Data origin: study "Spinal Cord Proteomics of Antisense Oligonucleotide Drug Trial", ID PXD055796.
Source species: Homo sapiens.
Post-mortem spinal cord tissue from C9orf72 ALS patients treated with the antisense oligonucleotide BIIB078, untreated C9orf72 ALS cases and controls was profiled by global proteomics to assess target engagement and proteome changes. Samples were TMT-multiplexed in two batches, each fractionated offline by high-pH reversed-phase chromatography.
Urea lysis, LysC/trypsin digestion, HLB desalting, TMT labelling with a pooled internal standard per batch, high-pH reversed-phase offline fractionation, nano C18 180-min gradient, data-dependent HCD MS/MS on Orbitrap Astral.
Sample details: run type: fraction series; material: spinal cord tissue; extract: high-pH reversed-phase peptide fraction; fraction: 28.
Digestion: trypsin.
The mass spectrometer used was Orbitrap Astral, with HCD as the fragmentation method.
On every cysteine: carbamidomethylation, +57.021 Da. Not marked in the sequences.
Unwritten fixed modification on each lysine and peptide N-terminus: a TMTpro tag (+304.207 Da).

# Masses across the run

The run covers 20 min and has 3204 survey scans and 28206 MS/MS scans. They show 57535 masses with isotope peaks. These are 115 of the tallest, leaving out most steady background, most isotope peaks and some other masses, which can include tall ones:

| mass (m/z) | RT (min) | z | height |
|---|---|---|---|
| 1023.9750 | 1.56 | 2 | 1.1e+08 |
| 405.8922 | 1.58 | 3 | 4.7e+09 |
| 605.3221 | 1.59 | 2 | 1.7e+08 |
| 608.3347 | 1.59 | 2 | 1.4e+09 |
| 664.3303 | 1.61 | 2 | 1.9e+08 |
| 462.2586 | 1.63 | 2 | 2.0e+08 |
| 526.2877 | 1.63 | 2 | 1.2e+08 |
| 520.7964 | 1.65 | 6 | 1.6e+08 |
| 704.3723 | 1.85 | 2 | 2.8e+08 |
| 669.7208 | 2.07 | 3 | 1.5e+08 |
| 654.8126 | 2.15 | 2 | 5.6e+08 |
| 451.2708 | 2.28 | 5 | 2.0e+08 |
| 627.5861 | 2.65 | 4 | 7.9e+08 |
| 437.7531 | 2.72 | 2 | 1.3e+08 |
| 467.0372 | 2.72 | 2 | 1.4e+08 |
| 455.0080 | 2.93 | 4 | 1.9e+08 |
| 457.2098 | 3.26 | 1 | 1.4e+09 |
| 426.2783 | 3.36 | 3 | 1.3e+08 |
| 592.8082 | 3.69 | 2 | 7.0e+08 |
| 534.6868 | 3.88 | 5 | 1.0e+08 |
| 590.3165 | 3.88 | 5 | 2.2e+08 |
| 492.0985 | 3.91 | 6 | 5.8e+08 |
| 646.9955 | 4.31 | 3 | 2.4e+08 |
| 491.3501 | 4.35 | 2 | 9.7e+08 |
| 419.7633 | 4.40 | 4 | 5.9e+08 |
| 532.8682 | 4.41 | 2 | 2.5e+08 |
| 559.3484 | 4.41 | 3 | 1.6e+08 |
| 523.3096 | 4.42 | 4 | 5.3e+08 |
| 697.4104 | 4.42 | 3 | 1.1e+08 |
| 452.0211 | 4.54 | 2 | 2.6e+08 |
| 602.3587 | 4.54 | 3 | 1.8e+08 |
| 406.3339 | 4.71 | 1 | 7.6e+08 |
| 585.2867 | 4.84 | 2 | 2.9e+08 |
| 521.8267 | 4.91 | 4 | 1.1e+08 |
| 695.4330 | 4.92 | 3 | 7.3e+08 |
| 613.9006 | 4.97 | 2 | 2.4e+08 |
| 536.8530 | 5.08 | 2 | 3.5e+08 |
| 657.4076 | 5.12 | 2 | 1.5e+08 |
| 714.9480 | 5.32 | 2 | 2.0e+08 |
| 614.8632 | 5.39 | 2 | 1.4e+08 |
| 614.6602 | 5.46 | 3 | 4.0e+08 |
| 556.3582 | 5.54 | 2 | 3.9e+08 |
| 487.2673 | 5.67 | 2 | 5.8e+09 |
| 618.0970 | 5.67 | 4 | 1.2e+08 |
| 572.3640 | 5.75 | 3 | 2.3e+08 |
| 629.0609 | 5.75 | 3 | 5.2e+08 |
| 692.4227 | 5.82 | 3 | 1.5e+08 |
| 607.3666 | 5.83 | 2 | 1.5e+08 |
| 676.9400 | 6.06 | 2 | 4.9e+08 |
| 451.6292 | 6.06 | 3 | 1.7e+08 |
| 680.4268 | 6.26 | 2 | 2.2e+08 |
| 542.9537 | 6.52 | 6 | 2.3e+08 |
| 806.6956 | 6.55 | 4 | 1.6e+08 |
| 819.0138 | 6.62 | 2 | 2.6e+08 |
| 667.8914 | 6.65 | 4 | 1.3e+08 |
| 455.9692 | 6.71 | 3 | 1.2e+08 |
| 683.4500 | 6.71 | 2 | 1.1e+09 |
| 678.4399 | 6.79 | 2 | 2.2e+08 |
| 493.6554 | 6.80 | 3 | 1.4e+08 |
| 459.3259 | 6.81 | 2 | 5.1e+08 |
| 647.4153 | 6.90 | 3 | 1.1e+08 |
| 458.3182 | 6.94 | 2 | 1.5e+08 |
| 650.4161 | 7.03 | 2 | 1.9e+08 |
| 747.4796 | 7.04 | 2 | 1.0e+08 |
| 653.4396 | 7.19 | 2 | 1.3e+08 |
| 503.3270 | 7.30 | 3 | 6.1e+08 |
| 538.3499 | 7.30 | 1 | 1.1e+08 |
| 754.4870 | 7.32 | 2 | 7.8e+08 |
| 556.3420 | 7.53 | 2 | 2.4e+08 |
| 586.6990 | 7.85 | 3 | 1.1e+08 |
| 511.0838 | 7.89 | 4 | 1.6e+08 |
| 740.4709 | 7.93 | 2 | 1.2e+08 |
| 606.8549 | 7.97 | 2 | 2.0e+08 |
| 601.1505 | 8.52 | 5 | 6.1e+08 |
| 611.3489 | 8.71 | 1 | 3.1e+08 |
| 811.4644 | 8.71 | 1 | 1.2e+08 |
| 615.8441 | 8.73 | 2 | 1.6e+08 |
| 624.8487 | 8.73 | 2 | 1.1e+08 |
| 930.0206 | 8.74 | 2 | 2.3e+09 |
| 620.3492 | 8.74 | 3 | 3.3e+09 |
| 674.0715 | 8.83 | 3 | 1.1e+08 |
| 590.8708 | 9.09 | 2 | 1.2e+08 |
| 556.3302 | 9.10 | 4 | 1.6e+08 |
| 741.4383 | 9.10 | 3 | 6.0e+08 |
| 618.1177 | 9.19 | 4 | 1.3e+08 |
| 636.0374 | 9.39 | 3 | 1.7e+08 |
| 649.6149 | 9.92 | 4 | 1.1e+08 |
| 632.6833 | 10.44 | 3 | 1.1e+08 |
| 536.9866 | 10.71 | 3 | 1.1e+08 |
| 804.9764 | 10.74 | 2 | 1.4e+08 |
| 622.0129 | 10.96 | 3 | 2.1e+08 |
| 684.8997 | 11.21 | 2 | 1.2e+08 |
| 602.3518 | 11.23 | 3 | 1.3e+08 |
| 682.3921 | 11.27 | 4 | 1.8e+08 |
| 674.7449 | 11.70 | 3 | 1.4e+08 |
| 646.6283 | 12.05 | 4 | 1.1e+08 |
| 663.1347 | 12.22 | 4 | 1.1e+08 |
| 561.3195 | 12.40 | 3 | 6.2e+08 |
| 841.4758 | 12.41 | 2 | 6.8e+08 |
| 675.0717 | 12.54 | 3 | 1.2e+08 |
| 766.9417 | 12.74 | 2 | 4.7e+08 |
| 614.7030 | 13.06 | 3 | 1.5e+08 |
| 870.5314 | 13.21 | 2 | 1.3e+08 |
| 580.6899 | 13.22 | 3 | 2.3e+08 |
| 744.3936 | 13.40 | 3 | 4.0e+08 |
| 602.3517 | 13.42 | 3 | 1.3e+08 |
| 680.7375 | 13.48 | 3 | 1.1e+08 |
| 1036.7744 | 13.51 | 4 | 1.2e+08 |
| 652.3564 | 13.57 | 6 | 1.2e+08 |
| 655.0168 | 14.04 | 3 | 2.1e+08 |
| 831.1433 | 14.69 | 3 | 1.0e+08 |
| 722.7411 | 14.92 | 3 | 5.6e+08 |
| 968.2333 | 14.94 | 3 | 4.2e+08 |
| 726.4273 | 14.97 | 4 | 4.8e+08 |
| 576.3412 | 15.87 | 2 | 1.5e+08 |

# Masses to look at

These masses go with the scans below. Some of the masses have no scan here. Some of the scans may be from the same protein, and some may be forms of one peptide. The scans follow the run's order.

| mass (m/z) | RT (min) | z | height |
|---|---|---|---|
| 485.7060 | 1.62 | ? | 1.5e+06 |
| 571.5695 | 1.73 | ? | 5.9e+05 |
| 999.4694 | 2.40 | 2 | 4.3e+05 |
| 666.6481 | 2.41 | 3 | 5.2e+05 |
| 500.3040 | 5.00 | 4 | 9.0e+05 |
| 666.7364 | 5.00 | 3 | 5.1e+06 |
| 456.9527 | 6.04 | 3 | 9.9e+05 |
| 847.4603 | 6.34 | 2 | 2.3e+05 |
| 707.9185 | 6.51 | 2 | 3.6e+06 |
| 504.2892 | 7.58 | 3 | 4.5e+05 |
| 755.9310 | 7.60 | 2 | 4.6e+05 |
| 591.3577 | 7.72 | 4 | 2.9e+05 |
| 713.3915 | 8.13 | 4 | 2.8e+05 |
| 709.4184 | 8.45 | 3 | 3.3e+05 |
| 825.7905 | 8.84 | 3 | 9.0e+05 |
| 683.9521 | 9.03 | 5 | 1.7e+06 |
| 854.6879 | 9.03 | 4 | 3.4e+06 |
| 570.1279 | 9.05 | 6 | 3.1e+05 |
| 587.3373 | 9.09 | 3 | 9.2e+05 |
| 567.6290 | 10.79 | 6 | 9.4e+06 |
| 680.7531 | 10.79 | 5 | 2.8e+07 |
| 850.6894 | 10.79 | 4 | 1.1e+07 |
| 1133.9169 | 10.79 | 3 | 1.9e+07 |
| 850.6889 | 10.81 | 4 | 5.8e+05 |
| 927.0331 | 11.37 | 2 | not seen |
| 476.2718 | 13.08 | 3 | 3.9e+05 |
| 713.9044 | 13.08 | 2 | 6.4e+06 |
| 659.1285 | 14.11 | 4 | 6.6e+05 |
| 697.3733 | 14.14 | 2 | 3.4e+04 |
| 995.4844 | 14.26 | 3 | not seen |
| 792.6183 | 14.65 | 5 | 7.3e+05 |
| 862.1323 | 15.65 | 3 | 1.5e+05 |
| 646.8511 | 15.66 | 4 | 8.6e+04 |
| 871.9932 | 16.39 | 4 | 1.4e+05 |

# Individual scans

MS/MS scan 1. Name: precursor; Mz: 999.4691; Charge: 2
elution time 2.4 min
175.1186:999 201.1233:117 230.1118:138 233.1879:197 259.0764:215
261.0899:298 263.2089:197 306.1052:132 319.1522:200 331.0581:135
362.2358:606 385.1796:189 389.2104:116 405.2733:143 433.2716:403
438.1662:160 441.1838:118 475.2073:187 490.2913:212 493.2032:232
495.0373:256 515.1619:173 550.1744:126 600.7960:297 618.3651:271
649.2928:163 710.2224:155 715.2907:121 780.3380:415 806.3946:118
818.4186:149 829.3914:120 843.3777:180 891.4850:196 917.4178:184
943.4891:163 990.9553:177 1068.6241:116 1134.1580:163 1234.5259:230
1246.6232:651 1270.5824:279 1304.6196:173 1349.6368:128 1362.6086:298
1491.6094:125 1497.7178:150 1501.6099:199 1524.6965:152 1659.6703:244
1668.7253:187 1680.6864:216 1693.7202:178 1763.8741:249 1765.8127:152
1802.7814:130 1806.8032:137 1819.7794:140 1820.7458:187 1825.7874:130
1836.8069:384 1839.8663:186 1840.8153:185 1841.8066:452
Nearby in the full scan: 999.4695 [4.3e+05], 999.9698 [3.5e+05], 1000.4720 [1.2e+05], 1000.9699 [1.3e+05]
Assignment: GAGQQQSQEMMEVDR, 99%
Source protein: Protein phosphatase 1 regulatory subunit 7 (PPP1R7, Q15435)
Ion assignments: 175.1186 -> y1, 362.2358 -> b1, 385.1796 -> int(QQQ), 389.2104 -> y3, 405.2733 -> a2, 433.2716 -> b2, 490.2913 -> b3, 649.2928 -> y5, 780.3380 -> y6, 943.4891 -> b7-H2O, 990.9553 -> prec-NH3²⁺, 1234.5259 -> y10-H2O, 1349.6368 -> b10, 1491.6094 -> y12-NH3, 1806.8032 -> b14-NH3

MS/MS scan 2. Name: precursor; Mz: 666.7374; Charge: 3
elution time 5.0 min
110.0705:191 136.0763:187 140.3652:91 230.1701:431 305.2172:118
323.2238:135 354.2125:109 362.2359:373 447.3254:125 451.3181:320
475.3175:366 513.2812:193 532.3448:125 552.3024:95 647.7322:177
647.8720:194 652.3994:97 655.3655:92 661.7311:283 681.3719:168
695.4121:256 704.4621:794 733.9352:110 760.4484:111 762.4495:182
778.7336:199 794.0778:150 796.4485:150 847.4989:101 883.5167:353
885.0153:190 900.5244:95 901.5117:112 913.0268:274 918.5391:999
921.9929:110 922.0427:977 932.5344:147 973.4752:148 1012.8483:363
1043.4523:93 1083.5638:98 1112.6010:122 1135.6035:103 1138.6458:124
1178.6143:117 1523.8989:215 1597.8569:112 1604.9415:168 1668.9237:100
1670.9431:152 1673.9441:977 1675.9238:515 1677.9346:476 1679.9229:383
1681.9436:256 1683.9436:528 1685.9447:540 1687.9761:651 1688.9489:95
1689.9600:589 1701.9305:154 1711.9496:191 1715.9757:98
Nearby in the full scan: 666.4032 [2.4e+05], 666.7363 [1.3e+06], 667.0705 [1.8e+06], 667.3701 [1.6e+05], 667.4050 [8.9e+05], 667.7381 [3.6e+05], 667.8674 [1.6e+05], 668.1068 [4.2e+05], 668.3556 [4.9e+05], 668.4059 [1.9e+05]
Assignment: GLGYTQTLRPGVK, 99%
Source protein: Non-selective voltage-gated ion channel VDAC3 (VDAC3, Q9Y277)
Ion assignments: 136.0763 -> imm(Y), 362.2359 -> b1, 447.3254 -> a2, 451.3181 -> y1, 475.3175 -> b2, 532.3448 -> b3, 647.8720 -> b9²⁺, 652.3994 -> y9²⁺, 695.4121 -> b4, 704.4621 -> y4, 733.9352 -> y10²⁺, 762.4495 -> y11²⁺, 796.4485 -> b5, 1138.6458 -> b8, 1523.8989 -> y11

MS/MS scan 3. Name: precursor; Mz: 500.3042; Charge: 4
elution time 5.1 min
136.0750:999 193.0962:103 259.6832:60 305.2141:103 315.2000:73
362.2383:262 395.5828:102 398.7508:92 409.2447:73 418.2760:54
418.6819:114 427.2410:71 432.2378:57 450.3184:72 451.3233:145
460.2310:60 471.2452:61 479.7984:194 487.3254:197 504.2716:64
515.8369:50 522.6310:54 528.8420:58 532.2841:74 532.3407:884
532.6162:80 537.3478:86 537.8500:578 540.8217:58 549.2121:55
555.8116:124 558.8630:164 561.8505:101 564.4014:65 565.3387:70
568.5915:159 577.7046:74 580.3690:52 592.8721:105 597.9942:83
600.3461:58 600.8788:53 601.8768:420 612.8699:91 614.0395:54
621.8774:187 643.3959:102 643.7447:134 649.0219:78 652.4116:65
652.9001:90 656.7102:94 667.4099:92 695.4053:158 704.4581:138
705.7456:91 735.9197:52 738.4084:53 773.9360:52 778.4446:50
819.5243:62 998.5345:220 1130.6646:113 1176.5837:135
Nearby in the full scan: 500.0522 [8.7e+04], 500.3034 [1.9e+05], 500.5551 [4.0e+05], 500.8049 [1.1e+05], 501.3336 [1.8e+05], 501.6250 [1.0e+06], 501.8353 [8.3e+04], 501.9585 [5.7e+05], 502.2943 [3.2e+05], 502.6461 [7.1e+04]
Same neutral mass as scan 2, in a different charge state and at about the same time. The peaks in common include scan 2's b1, b3, b4, y1, y4 and y9²⁺.
Assignment: GLGYTQTLRPGVK, 99%
Source protein: Non-selective voltage-gated ion channel VDAC3 (VDAC3, Q9Y277)
Ion assignments: 136.0750 -> imm(Y), 305.2141 -> intact tag, 362.2383 -> b1, 451.3233 -> y1, 487.3254 -> y6²⁺, 528.8420 -> y7-H2O²⁺, 532.3407 -> b3, 537.8500 -> y7²⁺, 592.8721 -> y8-H2O²⁺, 601.8768 -> y8²⁺, 643.3959 -> y9-H2O²⁺, 652.4116 -> y9²⁺, 667.4099 -> a4, 695.4053 -> b4, 704.4581 -> y4, 778.4446 -> b5-H2O

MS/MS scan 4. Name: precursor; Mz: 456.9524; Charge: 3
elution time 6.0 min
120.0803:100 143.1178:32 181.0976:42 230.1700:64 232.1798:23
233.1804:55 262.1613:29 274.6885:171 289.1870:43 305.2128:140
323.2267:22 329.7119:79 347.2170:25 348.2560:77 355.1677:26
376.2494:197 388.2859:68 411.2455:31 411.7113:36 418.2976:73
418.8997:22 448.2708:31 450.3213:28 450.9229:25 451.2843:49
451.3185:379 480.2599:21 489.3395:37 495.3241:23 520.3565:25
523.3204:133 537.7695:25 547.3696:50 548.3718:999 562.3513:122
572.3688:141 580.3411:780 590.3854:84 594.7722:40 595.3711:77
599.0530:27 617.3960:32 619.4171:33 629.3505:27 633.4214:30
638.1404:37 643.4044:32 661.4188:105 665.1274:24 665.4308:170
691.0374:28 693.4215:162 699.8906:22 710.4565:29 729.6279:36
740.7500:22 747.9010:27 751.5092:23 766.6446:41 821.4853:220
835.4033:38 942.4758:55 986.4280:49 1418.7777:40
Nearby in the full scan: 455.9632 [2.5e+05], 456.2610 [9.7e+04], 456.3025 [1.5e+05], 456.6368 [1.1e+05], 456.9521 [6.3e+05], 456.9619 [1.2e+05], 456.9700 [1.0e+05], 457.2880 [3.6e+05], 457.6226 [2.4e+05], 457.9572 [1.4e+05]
Assignment: AFGLQPK, 99%
Source protein: Dysferlin (DYSF, O75923)
Ion assignments: 120.0803 -> imm(F), 274.6885 -> y2²⁺, 305.2128 -> intact tag, 348.2560 -> a1, 376.2494 -> b1, 451.2843 -> prec-NH3³⁺, 451.3185 -> y1, 495.3241 -> a2, 523.3204 -> b2, 548.3718 -> y2, 580.3411 -> b3, 665.4308 -> a4, 693.4215 -> b4, 821.4853 -> b5

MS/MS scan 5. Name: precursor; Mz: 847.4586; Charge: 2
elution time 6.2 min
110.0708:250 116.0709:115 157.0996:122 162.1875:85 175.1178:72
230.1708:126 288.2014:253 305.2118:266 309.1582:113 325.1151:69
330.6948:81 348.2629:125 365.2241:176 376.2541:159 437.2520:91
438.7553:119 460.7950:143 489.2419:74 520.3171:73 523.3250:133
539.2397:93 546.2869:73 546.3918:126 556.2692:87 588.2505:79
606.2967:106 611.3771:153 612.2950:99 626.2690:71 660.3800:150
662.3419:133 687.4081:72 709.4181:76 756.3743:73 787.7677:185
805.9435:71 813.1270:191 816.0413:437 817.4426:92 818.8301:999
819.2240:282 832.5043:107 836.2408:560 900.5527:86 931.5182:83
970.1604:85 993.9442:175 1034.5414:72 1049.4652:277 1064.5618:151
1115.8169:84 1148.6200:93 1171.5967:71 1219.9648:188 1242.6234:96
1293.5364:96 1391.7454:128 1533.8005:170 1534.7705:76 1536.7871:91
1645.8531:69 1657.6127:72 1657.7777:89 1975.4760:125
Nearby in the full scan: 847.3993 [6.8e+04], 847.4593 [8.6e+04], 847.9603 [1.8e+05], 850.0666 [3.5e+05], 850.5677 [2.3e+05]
Assignment: AFHPFIAGPYNR, 90%
Source protein: Vigilin (HDLBP, Q00341)
Ion assignments: 110.0708 -> imm(H), 175.1178 -> y1, 305.2118 -> intact tag, 348.2629 -> a1, 376.2541 -> b1, 523.3250 -> b2, 606.2967 -> y5, 660.3800 -> b3, 1034.5414 -> y9, 1171.5967 -> y10

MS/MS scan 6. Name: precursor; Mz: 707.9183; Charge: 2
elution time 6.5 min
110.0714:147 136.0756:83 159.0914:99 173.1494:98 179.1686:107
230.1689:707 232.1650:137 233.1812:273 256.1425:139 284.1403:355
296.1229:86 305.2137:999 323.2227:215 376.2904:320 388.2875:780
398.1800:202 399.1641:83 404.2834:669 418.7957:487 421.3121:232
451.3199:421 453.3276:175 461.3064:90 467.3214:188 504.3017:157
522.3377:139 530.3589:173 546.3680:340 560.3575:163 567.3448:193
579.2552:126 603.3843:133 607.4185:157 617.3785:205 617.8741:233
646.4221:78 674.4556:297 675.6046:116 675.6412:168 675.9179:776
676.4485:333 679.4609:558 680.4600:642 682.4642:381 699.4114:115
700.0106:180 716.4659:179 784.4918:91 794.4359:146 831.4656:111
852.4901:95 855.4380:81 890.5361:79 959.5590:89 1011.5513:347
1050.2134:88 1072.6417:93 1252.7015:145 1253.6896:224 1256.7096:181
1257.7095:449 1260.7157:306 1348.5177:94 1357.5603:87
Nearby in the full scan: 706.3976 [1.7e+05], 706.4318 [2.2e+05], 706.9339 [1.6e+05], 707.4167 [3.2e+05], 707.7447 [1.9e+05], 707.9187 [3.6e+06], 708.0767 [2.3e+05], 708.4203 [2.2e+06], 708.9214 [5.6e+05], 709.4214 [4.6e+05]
Assignment: no peptide assigned

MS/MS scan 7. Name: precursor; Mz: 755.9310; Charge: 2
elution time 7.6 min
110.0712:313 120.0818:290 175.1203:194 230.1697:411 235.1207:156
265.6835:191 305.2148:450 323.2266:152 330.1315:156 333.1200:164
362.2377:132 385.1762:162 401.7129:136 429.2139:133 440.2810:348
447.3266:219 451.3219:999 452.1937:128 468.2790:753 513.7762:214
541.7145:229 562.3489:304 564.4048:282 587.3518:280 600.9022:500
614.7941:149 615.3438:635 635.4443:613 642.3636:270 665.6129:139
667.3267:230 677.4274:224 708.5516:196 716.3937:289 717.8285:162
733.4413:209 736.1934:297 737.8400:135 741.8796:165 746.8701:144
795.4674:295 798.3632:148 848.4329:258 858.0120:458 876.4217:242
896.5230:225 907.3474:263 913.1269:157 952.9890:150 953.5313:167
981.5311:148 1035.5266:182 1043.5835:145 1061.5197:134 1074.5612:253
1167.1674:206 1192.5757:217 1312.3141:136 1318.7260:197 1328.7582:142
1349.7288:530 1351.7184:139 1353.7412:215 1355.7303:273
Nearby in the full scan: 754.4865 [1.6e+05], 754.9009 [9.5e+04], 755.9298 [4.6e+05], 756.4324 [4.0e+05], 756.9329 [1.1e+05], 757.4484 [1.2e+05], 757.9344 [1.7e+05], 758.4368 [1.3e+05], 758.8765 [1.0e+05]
Assignment: YFTCALK, 99%
Source protein: Ubiquitin carboxyl-terminal hydrolase CYLD (CYLD, Q9NQC7)
Ion assignments: 120.0818 -> imm(F), 305.2148 -> intact tag, 333.1200 -> int(TCA), 440.2810 -> a1, 451.3219 -> y1, 468.2790 -> b1, 513.7762 -> y6-NH3²⁺, 564.4048 -> y2, 587.3518 -> a2, 615.3438 -> b2, 635.4443 -> y3, 716.3937 -> b3, 795.4674 -> y4, 848.4329 -> a4, 876.4217 -> b4, 896.5230 -> y5, 1043.5835 -> y6

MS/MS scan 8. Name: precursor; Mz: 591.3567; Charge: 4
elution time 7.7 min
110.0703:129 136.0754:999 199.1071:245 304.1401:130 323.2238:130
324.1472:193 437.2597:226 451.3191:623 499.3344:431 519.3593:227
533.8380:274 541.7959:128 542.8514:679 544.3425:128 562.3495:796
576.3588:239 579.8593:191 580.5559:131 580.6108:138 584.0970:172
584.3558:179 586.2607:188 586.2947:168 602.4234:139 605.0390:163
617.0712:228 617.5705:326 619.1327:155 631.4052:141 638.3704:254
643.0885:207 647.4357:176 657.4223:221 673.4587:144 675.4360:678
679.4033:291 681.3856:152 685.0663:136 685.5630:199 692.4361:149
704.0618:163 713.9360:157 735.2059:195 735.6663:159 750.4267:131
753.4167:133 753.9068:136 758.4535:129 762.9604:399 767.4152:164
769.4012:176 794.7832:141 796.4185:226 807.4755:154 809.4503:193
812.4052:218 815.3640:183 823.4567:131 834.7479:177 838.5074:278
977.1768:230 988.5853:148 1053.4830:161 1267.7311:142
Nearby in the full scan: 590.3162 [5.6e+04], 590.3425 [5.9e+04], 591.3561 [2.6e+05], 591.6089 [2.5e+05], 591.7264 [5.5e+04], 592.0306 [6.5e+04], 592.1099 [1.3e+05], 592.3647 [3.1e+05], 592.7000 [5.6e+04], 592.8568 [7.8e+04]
Assignment: GISIYPETLSNKK, 99%
Source protein: Synaptotagmin-11 (SYT11, Q9BT88)
Ion assignments: 136.0754 -> imm(Y), 451.3191 -> y1, 499.3344 -> y3²⁺, 542.8514 -> y4²⁺, 544.3425 -> b3-H2O, 562.3495 -> b3, 647.4357 -> a4, 657.4223 -> b4-H2O, 675.4360 -> b4, 762.9604 -> y8²⁺, 838.5074 -> b5

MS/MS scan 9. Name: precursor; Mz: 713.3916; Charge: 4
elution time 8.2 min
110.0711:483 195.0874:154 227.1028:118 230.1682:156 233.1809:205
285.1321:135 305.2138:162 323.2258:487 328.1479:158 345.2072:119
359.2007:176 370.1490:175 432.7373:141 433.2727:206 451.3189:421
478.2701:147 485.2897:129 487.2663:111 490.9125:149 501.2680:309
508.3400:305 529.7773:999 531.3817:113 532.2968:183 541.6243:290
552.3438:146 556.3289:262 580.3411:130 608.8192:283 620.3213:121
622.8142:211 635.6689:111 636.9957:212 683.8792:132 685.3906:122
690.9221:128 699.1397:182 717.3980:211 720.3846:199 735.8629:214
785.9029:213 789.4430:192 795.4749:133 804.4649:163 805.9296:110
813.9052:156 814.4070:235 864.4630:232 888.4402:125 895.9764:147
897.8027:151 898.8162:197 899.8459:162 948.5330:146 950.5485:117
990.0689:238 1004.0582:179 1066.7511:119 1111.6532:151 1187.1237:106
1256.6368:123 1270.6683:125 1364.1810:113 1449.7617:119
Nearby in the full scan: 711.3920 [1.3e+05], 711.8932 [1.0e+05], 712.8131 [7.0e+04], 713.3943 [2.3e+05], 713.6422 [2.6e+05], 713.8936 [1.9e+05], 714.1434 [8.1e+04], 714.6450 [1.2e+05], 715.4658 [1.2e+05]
Assignment: no reliable match

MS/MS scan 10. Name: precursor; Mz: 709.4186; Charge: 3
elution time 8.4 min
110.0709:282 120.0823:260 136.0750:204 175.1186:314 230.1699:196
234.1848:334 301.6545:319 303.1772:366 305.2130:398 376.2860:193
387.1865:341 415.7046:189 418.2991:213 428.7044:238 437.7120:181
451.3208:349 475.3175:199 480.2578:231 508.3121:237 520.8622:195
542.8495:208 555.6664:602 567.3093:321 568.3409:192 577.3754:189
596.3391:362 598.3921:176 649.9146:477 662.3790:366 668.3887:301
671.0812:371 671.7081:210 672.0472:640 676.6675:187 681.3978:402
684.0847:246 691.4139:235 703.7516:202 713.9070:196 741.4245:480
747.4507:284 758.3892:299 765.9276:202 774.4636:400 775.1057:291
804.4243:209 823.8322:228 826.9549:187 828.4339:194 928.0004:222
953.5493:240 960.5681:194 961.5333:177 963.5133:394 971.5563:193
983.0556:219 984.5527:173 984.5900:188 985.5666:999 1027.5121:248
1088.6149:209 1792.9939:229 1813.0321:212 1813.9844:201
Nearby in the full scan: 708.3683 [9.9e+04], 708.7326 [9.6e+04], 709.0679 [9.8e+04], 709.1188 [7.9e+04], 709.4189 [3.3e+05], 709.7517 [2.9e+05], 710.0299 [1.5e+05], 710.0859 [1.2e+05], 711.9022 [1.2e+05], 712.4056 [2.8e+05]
Assignment: KLFSLTPAEVEQR, 90%
Source protein: Sorting nexin-17 (SNX17, Q15036)
Ion assignments: 120.0823 -> imm(F), 175.1186 -> y1, 303.1772 -> y2, 305.2130 -> intact tag, 542.8495 -> b4²⁺, 649.9146 -> b6²⁺, 703.7516 -> prec-NH3³⁺, 828.4339 -> y7

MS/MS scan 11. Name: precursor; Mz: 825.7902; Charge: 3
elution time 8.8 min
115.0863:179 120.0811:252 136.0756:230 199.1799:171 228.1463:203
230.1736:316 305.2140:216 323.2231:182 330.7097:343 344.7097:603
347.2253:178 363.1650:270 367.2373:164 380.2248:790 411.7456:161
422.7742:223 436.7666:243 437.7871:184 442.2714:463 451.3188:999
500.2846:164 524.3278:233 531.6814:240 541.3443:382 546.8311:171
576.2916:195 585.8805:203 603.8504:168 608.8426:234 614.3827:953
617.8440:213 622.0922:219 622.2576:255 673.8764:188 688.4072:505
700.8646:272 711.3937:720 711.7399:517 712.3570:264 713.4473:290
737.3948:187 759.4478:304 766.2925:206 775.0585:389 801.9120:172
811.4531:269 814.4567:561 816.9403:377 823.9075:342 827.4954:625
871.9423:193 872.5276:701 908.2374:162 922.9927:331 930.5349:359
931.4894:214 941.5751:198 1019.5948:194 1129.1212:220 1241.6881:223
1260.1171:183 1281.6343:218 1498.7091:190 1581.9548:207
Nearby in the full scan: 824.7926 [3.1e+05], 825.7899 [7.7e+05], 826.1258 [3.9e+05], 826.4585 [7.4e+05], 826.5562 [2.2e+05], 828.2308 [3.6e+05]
Assignment: HVFAIFNTEQRN(+0.98)VYK, 65%; HVFAIFNTEQ(+0.98)RNVYK, 25%
Source protein: Dynamin-2 (DNM2, P50570)
Ion assignments under the best match: 120.0811 -> imm(F), 136.0756 -> imm(Y), 305.2140 -> intact tag, 344.7097 -> b3²⁺, 363.1650 -> int(FNT), 380.2248 -> b4²⁺, 436.7666 -> b5²⁺, 442.2714 -> b1, 451.3188 -> y1, 541.3443 -> b2, 608.8426 -> b8-H2O²⁺, 614.3827 -> y2, 617.8440 -> b8²⁺, 688.4072 -> b3, 713.4473 -> y3, 737.3948 -> b10-H2O²⁺, 759.4478 -> b4, 811.4531 -> y4-NH3, 872.5276 -> b5, 922.9927 -> b13-NH3²⁺, 931.4894 -> b13²⁺, 1019.5948 -> b6, 1241.6881 -> y7

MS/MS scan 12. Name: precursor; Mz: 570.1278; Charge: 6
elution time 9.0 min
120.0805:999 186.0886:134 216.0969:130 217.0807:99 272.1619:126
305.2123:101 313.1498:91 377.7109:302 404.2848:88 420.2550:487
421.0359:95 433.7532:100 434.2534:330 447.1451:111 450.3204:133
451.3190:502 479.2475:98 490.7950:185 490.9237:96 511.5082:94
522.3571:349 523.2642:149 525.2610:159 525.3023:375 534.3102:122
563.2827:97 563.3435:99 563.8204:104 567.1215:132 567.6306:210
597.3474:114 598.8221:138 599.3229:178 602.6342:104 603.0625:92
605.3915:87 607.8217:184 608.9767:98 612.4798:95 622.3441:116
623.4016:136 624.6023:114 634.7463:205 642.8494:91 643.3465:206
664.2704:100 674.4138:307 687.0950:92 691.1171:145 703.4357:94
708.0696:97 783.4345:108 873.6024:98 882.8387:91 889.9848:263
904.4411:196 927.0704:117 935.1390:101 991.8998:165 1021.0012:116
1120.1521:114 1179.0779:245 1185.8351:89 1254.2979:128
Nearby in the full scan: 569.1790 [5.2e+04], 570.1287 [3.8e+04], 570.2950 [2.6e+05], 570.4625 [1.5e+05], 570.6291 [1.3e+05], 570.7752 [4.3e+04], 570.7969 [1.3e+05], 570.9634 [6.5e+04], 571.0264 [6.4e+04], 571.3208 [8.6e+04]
Assignment: HTGPGILSM(+15.99)ANAGPNTNGSQFFICTAK, 90%
Source protein: Peptidyl-prolyl cis-trans isomerase A (PPIA, P62937)
Ion assignments: 120.0805 -> imm(F), 272.1619 -> b2²⁺, 305.2123 -> intact tag, 313.1498 -> int(PNT), 377.7109 -> b5²⁺, 434.2534 -> b6²⁺, 451.3190 -> y1, 490.7950 -> b7²⁺, 522.3571 -> y2, 534.3102 -> b8²⁺, 567.1215 -> prec-H2O⁶⁺, 598.8221 -> b9-H2O²⁺, 599.3229 -> b9-H2O²⁺ iso1, 605.3915 -> y3-H2O, 623.4016 -> y3, 643.3465 -> b10²⁺, 783.4345 -> y4

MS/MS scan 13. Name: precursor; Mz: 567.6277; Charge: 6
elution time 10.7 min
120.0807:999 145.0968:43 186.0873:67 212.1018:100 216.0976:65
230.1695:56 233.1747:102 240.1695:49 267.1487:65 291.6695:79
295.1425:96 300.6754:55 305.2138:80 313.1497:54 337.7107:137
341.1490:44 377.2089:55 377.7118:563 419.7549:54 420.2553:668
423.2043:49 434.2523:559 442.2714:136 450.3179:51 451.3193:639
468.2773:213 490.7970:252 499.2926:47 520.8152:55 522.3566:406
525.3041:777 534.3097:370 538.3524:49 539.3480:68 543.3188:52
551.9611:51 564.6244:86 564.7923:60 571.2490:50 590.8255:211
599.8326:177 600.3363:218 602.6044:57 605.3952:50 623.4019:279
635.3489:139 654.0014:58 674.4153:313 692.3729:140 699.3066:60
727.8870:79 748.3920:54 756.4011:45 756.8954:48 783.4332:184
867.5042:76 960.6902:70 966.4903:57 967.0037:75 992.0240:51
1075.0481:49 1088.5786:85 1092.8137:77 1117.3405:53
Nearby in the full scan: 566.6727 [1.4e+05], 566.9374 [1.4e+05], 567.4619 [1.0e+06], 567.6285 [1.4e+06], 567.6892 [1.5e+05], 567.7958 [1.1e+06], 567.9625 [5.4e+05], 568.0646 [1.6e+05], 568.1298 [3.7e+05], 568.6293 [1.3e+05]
Assignment: HTGPGILSMANAGPNTNGSQFFICTAK as its M+1 isotope, 45%; HTGPGILSMANAGPNTN(+0.98)GSQFFICTAK, 40%; HTGPGILSMANAGPN(+0.98)TNGSQFFICTAK, 10%
Source protein: Peptidyl-prolyl cis-trans isomerase A (PPIA, P62937)
Ion assignments under the best match: 120.0807 -> imm(F), 186.0873 -> int(AN), 212.1018 -> int(PN), 216.0976 -> int(NT), 267.1487 -> int(FF-CO), 291.6695 -> b3-H2O²⁺, 295.1425 -> int(FF), 300.6754 -> b3²⁺, 305.2138 -> intact tag, 313.1497 -> int(PNT), 377.7118 -> b5²⁺, 423.2043 -> int(QFF), 434.2523 -> b6²⁺, 442.2714 -> b1, 451.3193 -> y1, 468.2773 -> int(PGILS), 490.7970 -> b7²⁺, 522.3566 -> y2, 525.3041 -> b2-H2O, 534.3097 -> b8²⁺, 543.3188 -> b2, 564.6244 -> prec-NH3⁶⁺, 564.7923 -> prec-NH3⁶⁺ iso1, 571.2490 -> int(PNTNGS), 590.8255 -> b9-H2O²⁺, 599.8326 -> b9²⁺, 600.3363 -> b3, 605.3952 -> y3-H2O, 623.4019 -> y3, 635.3489 -> b10²⁺, 692.3729 -> b11²⁺, 727.8870 -> b12²⁺, 756.4011 -> b13²⁺, 783.4332 -> y4, 867.5042 -> b6

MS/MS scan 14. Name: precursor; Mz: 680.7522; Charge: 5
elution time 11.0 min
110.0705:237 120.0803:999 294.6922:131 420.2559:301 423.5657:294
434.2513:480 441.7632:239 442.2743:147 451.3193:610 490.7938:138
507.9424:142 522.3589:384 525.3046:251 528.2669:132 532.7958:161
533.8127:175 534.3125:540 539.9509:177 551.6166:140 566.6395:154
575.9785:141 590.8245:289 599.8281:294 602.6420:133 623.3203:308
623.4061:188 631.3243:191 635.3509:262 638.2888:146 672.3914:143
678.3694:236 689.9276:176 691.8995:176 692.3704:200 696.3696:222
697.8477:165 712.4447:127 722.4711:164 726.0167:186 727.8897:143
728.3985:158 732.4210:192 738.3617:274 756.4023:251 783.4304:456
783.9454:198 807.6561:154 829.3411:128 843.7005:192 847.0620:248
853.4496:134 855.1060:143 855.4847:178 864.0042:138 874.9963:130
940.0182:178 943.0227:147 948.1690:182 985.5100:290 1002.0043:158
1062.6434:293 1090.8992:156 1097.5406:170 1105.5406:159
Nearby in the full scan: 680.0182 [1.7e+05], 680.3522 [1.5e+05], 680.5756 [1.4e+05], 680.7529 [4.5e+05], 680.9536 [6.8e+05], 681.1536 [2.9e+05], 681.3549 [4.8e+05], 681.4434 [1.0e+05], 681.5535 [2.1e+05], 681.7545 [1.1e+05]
Against scan 12, this peptide measures about 16.00 Da lighter. Recurring here: scan 12's b6²⁺, b7²⁺, b8²⁺, y1, y2, y3 and y4. Shifted by that mass, divided by the ion's charge: that scan's b10²⁺ to 635.3509.
Assignment: HTGPGILSMANAGPNTNGSQFFICTAK, 99%
Source protein: Peptidyl-prolyl cis-trans isomerase A (PPIA, P62937)
Ion assignments: 110.0705 -> imm(H), 120.0803 -> imm(F), 434.2513 -> b6²⁺, 442.2743 -> b1, 451.3193 -> y1, 490.7938 -> b7²⁺, 522.3589 -> y2, 525.3046 -> b2-H2O, 534.3125 -> b8²⁺, 590.8245 -> b9-H2O²⁺, 599.8281 -> b9²⁺, 623.4061 -> y3, 635.3509 -> b10²⁺, 692.3704 -> b11²⁺, 727.8897 -> b12²⁺, 756.4023 -> b13²⁺, 783.4304 -> y4, 853.4496 -> b15-NH3²⁺, 1105.5406 -> b20²⁺

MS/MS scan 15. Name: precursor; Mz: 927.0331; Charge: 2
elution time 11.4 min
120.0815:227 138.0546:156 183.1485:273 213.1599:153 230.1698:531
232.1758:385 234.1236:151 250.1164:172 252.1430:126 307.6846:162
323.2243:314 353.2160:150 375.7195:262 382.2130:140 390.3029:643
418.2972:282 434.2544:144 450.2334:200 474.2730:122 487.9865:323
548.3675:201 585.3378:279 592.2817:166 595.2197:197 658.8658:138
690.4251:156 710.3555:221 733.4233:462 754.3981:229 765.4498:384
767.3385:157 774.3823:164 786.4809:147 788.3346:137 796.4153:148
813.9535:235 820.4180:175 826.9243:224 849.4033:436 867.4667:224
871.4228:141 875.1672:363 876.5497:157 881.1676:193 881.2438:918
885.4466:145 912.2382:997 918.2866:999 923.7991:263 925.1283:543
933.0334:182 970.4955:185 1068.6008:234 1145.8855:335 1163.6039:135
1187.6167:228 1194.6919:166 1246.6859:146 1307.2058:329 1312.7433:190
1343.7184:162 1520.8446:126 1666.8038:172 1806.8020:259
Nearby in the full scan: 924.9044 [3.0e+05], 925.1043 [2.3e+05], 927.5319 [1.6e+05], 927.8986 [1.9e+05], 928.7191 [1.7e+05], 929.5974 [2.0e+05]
Assignment: LWEVAGQWQK, 75%
Source protein: Protein phosphatase 1F (PPM1F, P49593), if the peptide is right
Ion assignments: 390.3029 -> a1, 418.2972 -> b1, 733.4233 -> b3, 765.4498 -> y3

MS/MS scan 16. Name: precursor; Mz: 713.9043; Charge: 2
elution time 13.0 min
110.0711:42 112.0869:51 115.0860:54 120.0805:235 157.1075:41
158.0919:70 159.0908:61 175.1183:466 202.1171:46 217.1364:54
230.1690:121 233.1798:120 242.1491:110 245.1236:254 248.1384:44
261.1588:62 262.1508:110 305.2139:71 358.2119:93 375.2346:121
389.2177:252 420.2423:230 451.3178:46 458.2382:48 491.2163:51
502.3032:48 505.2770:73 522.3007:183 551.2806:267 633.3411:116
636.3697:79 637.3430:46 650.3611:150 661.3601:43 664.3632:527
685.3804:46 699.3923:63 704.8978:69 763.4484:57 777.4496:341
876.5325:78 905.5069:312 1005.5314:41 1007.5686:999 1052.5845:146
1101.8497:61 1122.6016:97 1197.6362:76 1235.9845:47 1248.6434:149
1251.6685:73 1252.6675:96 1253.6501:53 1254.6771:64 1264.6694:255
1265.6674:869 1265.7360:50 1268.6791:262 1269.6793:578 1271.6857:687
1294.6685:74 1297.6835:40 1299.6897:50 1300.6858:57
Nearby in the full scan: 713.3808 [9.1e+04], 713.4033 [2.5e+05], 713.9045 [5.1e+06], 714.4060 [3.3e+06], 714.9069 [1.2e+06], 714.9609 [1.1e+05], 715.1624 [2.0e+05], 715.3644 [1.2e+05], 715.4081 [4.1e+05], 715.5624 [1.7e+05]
Assignment: DMILQFISR, 99%
Source protein: Dynamin-2 (DNM2, P50570)
Ion assignments: 112.0869 -> imm(R-NH3), 120.0805 -> imm(F), 157.1075 -> y1-H2O, 158.0919 -> y1-NH3, 175.1183 -> y1, 242.1491 -> int(LQ), 245.1236 -> y2-NH3, 261.1588 -> int(FI), 262.1508 -> y2, 305.2139 -> intact tag, 358.2119 -> y3-NH3, 375.2346 -> y3, 389.2177 -> int(LQF), 420.2423 -> b1, 502.3032 -> int(ILQF), 505.2770 -> y4-NH3, 522.3007 -> y4, 551.2806 -> b2, 633.3411 -> y5-NH3, 636.3697 -> a3, 650.3611 -> y5, 664.3632 -> b3, 704.8978 -> prec-H2O²⁺, 763.4484 -> y6, 777.4496 -> b4, 876.5325 -> y7, 905.5069 -> b5, 1007.5686 -> y8, 1052.5845 -> b6

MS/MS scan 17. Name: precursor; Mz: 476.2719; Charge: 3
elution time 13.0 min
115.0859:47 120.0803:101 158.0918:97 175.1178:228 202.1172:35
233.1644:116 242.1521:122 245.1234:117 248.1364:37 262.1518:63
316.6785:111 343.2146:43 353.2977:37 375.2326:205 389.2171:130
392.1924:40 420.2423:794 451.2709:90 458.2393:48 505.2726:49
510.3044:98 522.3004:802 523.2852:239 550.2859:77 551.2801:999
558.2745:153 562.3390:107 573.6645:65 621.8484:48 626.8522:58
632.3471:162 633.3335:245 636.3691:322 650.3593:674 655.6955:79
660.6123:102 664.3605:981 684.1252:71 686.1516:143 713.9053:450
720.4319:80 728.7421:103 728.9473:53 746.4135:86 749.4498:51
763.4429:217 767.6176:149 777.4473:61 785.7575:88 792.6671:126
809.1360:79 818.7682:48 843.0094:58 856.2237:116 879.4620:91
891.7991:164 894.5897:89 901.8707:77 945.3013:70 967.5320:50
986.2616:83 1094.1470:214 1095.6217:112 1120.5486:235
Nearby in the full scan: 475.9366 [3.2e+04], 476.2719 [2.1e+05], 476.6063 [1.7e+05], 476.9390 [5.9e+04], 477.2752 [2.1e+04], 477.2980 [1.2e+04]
Same neutral mass as scan 16, in a different charge state and at about the same time. The peaks in common include scan 16's b3, b4, y1, y2, y3, y4, y5 and y6.
Assignment: DMILQFISR, 99%
Source protein: Dynamin-2 (DNM2, P50570)
Ion assignments: 120.0803 -> imm(F), 158.0918 -> y1-NH3, 175.1178 -> y1, 245.1234 -> y2-NH3, 262.1518 -> y2, 316.6785 -> y5-H2O²⁺, 375.2326 -> y3, 389.2171 -> int(LQF), 420.2423 -> b1, 505.2726 -> y4-NH3, 522.3004 -> y4, 523.2852 -> a2, 551.2801 -> b2, 632.3471 -> y5-H2O, 633.3335 -> y5-NH3, 636.3691 -> a3, 650.3593 -> y5, 664.3605 -> b3, 713.9053 -> prec²⁺, 746.4135 -> y6-NH3, 749.4498 -> a4, 763.4429 -> y6, 777.4473 -> b4

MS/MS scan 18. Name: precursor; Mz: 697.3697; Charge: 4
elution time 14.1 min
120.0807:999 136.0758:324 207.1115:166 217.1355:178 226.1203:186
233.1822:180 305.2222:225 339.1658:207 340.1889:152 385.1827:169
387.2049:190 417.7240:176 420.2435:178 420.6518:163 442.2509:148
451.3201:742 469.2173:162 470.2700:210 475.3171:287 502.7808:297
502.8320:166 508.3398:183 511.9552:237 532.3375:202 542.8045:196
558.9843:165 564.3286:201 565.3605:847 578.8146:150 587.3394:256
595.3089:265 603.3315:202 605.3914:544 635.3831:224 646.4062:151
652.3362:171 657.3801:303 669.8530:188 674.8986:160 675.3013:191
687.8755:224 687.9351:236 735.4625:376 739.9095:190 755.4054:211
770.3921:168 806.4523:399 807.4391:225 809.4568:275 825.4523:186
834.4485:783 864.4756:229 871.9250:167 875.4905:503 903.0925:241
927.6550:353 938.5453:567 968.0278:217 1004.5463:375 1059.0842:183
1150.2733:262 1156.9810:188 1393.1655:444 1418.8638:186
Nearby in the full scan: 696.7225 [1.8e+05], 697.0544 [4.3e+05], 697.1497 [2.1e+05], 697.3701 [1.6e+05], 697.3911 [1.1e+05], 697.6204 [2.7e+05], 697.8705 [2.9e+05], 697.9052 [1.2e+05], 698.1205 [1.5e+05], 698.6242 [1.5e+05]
Assignment: GIGMGNIGPAGMGMEGIGFGINK, 90%
Source protein: Heterogeneous nuclear ribonucleoprotein M (HNRNPM, P52272)
Ion assignments: 120.0807 -> imm(F), 451.3201 -> y1, 475.3171 -> b2, 532.3375 -> b3, 565.3605 -> y2, 735.4625 -> y4, 770.3921 -> y12-H2O²⁺, 806.4523 -> a6, 834.4485 -> b6, 1004.5463 -> b8

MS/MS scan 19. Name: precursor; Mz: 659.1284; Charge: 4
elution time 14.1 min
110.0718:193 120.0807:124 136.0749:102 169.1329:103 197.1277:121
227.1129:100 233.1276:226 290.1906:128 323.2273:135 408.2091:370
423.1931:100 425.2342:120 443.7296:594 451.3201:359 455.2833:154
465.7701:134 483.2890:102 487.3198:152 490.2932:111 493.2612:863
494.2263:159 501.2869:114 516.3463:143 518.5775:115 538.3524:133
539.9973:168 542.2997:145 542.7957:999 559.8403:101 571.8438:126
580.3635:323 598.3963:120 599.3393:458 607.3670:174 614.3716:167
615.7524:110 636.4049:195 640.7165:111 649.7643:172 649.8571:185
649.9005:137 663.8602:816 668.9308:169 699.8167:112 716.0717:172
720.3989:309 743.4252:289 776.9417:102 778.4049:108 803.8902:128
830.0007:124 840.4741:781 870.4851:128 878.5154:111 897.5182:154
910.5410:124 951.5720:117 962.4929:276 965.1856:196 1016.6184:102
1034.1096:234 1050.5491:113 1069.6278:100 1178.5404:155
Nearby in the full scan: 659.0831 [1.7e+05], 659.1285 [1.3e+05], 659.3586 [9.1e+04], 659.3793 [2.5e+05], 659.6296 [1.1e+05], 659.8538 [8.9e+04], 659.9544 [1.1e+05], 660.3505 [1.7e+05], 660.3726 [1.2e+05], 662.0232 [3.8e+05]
Assignment: NMGAHAVVLELLQIPYEK, 99%
Source protein: Inositol 1,4,5-trisphosphate-gated calcium channel ITPR1 (ITPR1, Q14643)
Ion assignments: 110.0718 -> imm(H), 136.0749 -> imm(Y), 408.2091 -> b5²⁺, 443.7296 -> b6²⁺, 451.3201 -> y1, 455.2833 -> int(VLEL), 493.2612 -> b7²⁺, 542.7957 -> b8²⁺, 580.3635 -> y2, 599.3393 -> b9²⁺, 663.8602 -> b10²⁺, 720.3989 -> b11²⁺, 743.4252 -> y3, 776.9417 -> b12²⁺, 840.4741 -> y4, 897.5182 -> b14²⁺, 1034.1096 -> y16-NH3²⁺

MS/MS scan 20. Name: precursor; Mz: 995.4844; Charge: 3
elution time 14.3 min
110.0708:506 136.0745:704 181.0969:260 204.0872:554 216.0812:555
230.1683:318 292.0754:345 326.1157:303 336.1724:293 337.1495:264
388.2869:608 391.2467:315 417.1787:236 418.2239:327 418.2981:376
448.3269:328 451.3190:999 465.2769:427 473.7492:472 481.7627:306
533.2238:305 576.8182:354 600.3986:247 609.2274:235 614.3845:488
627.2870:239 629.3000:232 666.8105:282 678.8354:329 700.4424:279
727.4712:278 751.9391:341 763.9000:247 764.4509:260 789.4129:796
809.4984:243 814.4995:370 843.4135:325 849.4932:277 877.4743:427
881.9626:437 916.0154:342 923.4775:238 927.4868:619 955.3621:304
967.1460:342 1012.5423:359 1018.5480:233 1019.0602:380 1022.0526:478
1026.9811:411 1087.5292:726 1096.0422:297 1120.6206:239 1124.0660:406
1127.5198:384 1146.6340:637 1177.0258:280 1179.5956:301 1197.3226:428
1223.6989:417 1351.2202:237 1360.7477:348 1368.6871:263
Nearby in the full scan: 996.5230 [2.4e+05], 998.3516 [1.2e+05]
Assignment: LLCDAYMCMYQSPTMSLYK as its M+1 isotope, 85%
Source protein: Ubiquitin carboxyl-terminal hydrolase CYLD (CYLD, Q9NQC7)
Ion assignments: 136.0745 -> imm(Y), 418.2981 -> b1, 451.3190 -> y1, 614.3845 -> y2, 727.4712 -> y3, 814.4995 -> y4, 877.4743 -> b5

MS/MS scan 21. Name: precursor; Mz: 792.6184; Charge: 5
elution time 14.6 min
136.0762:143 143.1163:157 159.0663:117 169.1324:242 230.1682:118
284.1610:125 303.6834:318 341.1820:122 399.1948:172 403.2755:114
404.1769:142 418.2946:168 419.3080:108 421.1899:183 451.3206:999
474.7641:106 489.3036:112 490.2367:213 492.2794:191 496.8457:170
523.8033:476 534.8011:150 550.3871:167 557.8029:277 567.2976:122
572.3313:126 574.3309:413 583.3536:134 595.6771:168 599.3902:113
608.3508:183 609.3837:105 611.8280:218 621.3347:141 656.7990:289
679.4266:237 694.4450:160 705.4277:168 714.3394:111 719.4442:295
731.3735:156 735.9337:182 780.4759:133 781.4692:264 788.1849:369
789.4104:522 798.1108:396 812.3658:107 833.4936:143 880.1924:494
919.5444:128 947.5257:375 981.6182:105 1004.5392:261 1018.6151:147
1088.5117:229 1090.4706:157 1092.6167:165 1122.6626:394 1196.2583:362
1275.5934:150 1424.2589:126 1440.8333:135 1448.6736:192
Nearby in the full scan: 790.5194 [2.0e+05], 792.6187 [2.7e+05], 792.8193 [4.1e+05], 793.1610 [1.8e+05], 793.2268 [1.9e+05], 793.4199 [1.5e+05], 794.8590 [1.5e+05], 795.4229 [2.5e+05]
Assignment: IMGLNNVTSQSWQPQTYQICLVDPVSGSVK as its M+1 isotope, 90%
Source protein: Rab3 GTPase-activating protein non-catalytic subunit (RAB3GAP2, Q9H2M9)
Ion assignments: 136.0762 -> imm(Y), 284.1610 -> int(PVS), 341.1820 -> int(PVSG), 399.1948 -> int(GLNN), 404.1769 -> int(TSQS), 418.2946 -> b1, 451.3206 -> y1, 489.3036 -> y7²⁺, 550.3871 -> y2, 694.4450 -> y4, 719.4442 -> b4, 731.3735 -> int(PQTYQI), 781.4692 -> y5, 833.4936 -> b5, 947.5257 -> b6, 1092.6167 -> y8

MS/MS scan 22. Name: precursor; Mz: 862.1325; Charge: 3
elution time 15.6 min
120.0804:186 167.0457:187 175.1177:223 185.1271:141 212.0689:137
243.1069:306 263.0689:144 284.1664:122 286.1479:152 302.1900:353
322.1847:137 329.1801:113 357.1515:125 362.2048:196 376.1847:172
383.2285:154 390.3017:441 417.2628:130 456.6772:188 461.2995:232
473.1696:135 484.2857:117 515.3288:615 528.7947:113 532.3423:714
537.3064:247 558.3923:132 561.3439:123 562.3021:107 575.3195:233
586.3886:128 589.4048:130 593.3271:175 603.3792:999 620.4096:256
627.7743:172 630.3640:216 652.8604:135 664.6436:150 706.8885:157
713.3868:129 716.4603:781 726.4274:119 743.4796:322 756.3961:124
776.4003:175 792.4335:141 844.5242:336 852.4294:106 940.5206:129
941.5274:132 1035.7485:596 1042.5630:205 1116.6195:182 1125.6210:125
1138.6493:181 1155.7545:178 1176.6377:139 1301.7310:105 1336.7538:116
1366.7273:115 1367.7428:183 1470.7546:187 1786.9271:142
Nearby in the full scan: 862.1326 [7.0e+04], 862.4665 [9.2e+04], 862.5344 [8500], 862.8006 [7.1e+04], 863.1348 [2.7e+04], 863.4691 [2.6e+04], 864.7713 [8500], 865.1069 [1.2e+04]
Assignment: GVAALQNNFFITNLM(+15.99)DVLQR, 90%
Source protein: Tripartite motif-containing protein 2 (TRIM2, Q9C040)
Ion assignments: 120.0804 -> imm(F), 175.1177 -> y1, 286.1479 -> y2-NH3, 329.1801 -> int(ITN), 357.1515 -> int(QNN), 362.2048 -> int(FIT), 461.2995 -> b2, 515.3288 -> y4, 532.3423 -> b3, 603.3792 -> b4, 630.3640 -> y5, 716.4603 -> b5, 844.5242 -> b6, 940.5206 -> y8-CH4SO, 941.5274 -> b7-NH3, 1366.7273 -> b10

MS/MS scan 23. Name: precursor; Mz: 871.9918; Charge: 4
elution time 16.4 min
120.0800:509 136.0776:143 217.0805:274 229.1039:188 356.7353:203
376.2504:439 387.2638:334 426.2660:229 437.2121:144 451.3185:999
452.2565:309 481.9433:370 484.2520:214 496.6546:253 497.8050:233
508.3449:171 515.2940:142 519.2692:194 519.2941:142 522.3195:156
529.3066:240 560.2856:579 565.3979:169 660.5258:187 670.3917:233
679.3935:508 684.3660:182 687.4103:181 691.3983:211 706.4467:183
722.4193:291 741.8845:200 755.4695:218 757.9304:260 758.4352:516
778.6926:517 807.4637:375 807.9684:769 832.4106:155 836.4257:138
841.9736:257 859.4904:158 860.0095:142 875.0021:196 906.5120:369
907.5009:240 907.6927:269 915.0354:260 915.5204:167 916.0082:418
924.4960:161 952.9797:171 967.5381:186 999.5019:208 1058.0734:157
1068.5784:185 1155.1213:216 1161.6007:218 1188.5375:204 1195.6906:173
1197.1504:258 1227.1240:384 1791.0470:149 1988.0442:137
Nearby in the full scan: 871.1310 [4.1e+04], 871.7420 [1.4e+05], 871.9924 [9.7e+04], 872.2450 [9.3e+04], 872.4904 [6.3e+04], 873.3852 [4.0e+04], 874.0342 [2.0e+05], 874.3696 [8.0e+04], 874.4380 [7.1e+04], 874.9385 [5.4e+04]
Assignment: APPPLAAALAHEAVSQ(+0.98)LLQTDLSEFRK as its M+2 isotope, 35%; APPPLAAALAHEAVSQLLQ(+0.98)TDLSEFRK as its M+2 isotope, 10%
Source protein: Protein phosphatase 1F (PPM1F, P49593), if the peptide is right
Ion assignments under the best match: 120.0800 -> imm(F), 376.2504 -> b1, 437.2121 -> int(HEAV), 451.3185 -> y1, 722.4193 -> b12²⁺, 757.9304 -> b13²⁺, 758.4352 -> b13²⁺ iso1, 807.4637 -> b14²⁺, 807.9684 -> b14²⁺ iso1, 841.9736 -> b15-H2O²⁺, 906.5120 -> b16-H2O²⁺, 915.5204 -> b16²⁺

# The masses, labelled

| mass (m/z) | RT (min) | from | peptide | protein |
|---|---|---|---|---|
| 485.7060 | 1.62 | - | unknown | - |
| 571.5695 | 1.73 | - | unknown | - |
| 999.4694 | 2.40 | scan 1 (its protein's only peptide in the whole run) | GAGQQQSQEMMEVDR | PPP1R7 (rests on one peptide) |
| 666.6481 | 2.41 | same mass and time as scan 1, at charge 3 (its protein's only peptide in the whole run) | GAGQQQSQEMMEVDR | PPP1R7 (rests on one peptide) |
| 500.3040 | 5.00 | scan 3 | GLGYTQTLRPGVK | VDAC3 |
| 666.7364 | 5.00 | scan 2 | GLGYTQTLRPGVK | VDAC3 |
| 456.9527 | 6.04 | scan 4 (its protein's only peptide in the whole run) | AFGLQPK | DYSF (rests on one peptide) |
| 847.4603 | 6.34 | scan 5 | AFHPFIAGPYNR | HDLBP |
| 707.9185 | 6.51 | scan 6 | unknown | - |
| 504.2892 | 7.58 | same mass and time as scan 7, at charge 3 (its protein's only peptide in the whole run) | YFTCALK | CYLD (rests on one peptide) |
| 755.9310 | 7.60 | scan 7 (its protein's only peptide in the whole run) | YFTCALK | CYLD (rests on one peptide) |
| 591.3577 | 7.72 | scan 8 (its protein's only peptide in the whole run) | GISIYPETLSNKK | SYT11 (rests on one peptide) |
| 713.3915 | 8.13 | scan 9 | unknown | - |
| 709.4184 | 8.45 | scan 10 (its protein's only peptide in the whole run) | KLFSLTPAEVEQR | SNX17 (rests on one peptide) |
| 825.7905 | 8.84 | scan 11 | HVFAIFNTEQRN(+0.98)VYK (uncertain) | DNM2 |
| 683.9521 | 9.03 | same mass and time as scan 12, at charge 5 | HTGPGILSM(+15.99)ANAGPNTNGSQFFICTAK | PPIA |
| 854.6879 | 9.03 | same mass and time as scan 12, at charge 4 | HTGPGILSM(+15.99)ANAGPNTNGSQFFICTAK | PPIA |
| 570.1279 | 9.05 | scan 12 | HTGPGILSM(+15.99)ANAGPNTNGSQFFICTAK | PPIA |
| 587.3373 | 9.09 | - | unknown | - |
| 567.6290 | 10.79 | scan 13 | HTGPGILSMANAGPNTNGSQFFICTAK as its M+1 isotope (uncertain) | PPIA |
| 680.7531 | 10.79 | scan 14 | HTGPGILSMANAGPNTNGSQFFICTAK | PPIA |
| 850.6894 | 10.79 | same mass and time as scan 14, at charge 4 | HTGPGILSMANAGPNTNGSQFFICTAK | PPIA |
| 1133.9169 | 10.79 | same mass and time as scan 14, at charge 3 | HTGPGILSMANAGPNTNGSQFFICTAK | PPIA |
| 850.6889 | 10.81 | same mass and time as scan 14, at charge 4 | HTGPGILSMANAGPNTNGSQFFICTAK | PPIA |
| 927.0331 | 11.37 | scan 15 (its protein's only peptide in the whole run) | LWEVAGQWQK (uncertain) | PPM1F, if the peptide is right (rests on one peptide) |
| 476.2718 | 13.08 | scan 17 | DMILQFISR | DNM2 |
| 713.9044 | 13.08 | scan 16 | DMILQFISR | DNM2 |
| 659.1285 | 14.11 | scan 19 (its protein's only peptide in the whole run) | NMGAHAVVLELLQIPYEK | ITPR1 (rests on one peptide) |
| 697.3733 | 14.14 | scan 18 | GIGMGNIGPAGMGMEGIGFGINK | HNRNPM |
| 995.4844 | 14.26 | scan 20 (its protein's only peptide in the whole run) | LLCDAYMCMYQSPTMSLYK as its M+1 isotope | CYLD (rests on one peptide) |
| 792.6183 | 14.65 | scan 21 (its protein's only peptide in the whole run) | IMGLNNVTSQSWQPQTYQICLVDPVSGSVK as its M+1 isotope | RAB3GAP2 (rests on one peptide) |
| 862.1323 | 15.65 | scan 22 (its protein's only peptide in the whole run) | GVAALQNNFFITNLM(+15.99)DVLQR | TRIM2 (rests on one peptide) |
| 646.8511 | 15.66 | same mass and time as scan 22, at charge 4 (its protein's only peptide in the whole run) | GVAALQNNFFITNLM(+15.99)DVLQR | TRIM2 (rests on one peptide) |
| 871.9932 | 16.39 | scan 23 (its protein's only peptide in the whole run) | APPPLAAALAHEAVSQ(+0.98)LLQTDLSEFRK as its M+2 isotope (only a guess) | PPM1F, if the peptide is right (rests on one peptide) |

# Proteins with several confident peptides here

- Scans 7 and 20: 2 peptides of Ubiquitin carboxyl-terminal hydrolase CYLD (CYLD, Q9NQC7). These scans cover residues 523-529 and 938-956 of its 956 residues.
- Scans 11, 16 and 17: 2 peptides of Dynamin-2 (DNM2, P50570). These scans cover residues 158-166 and 584-598 of its 870 residues.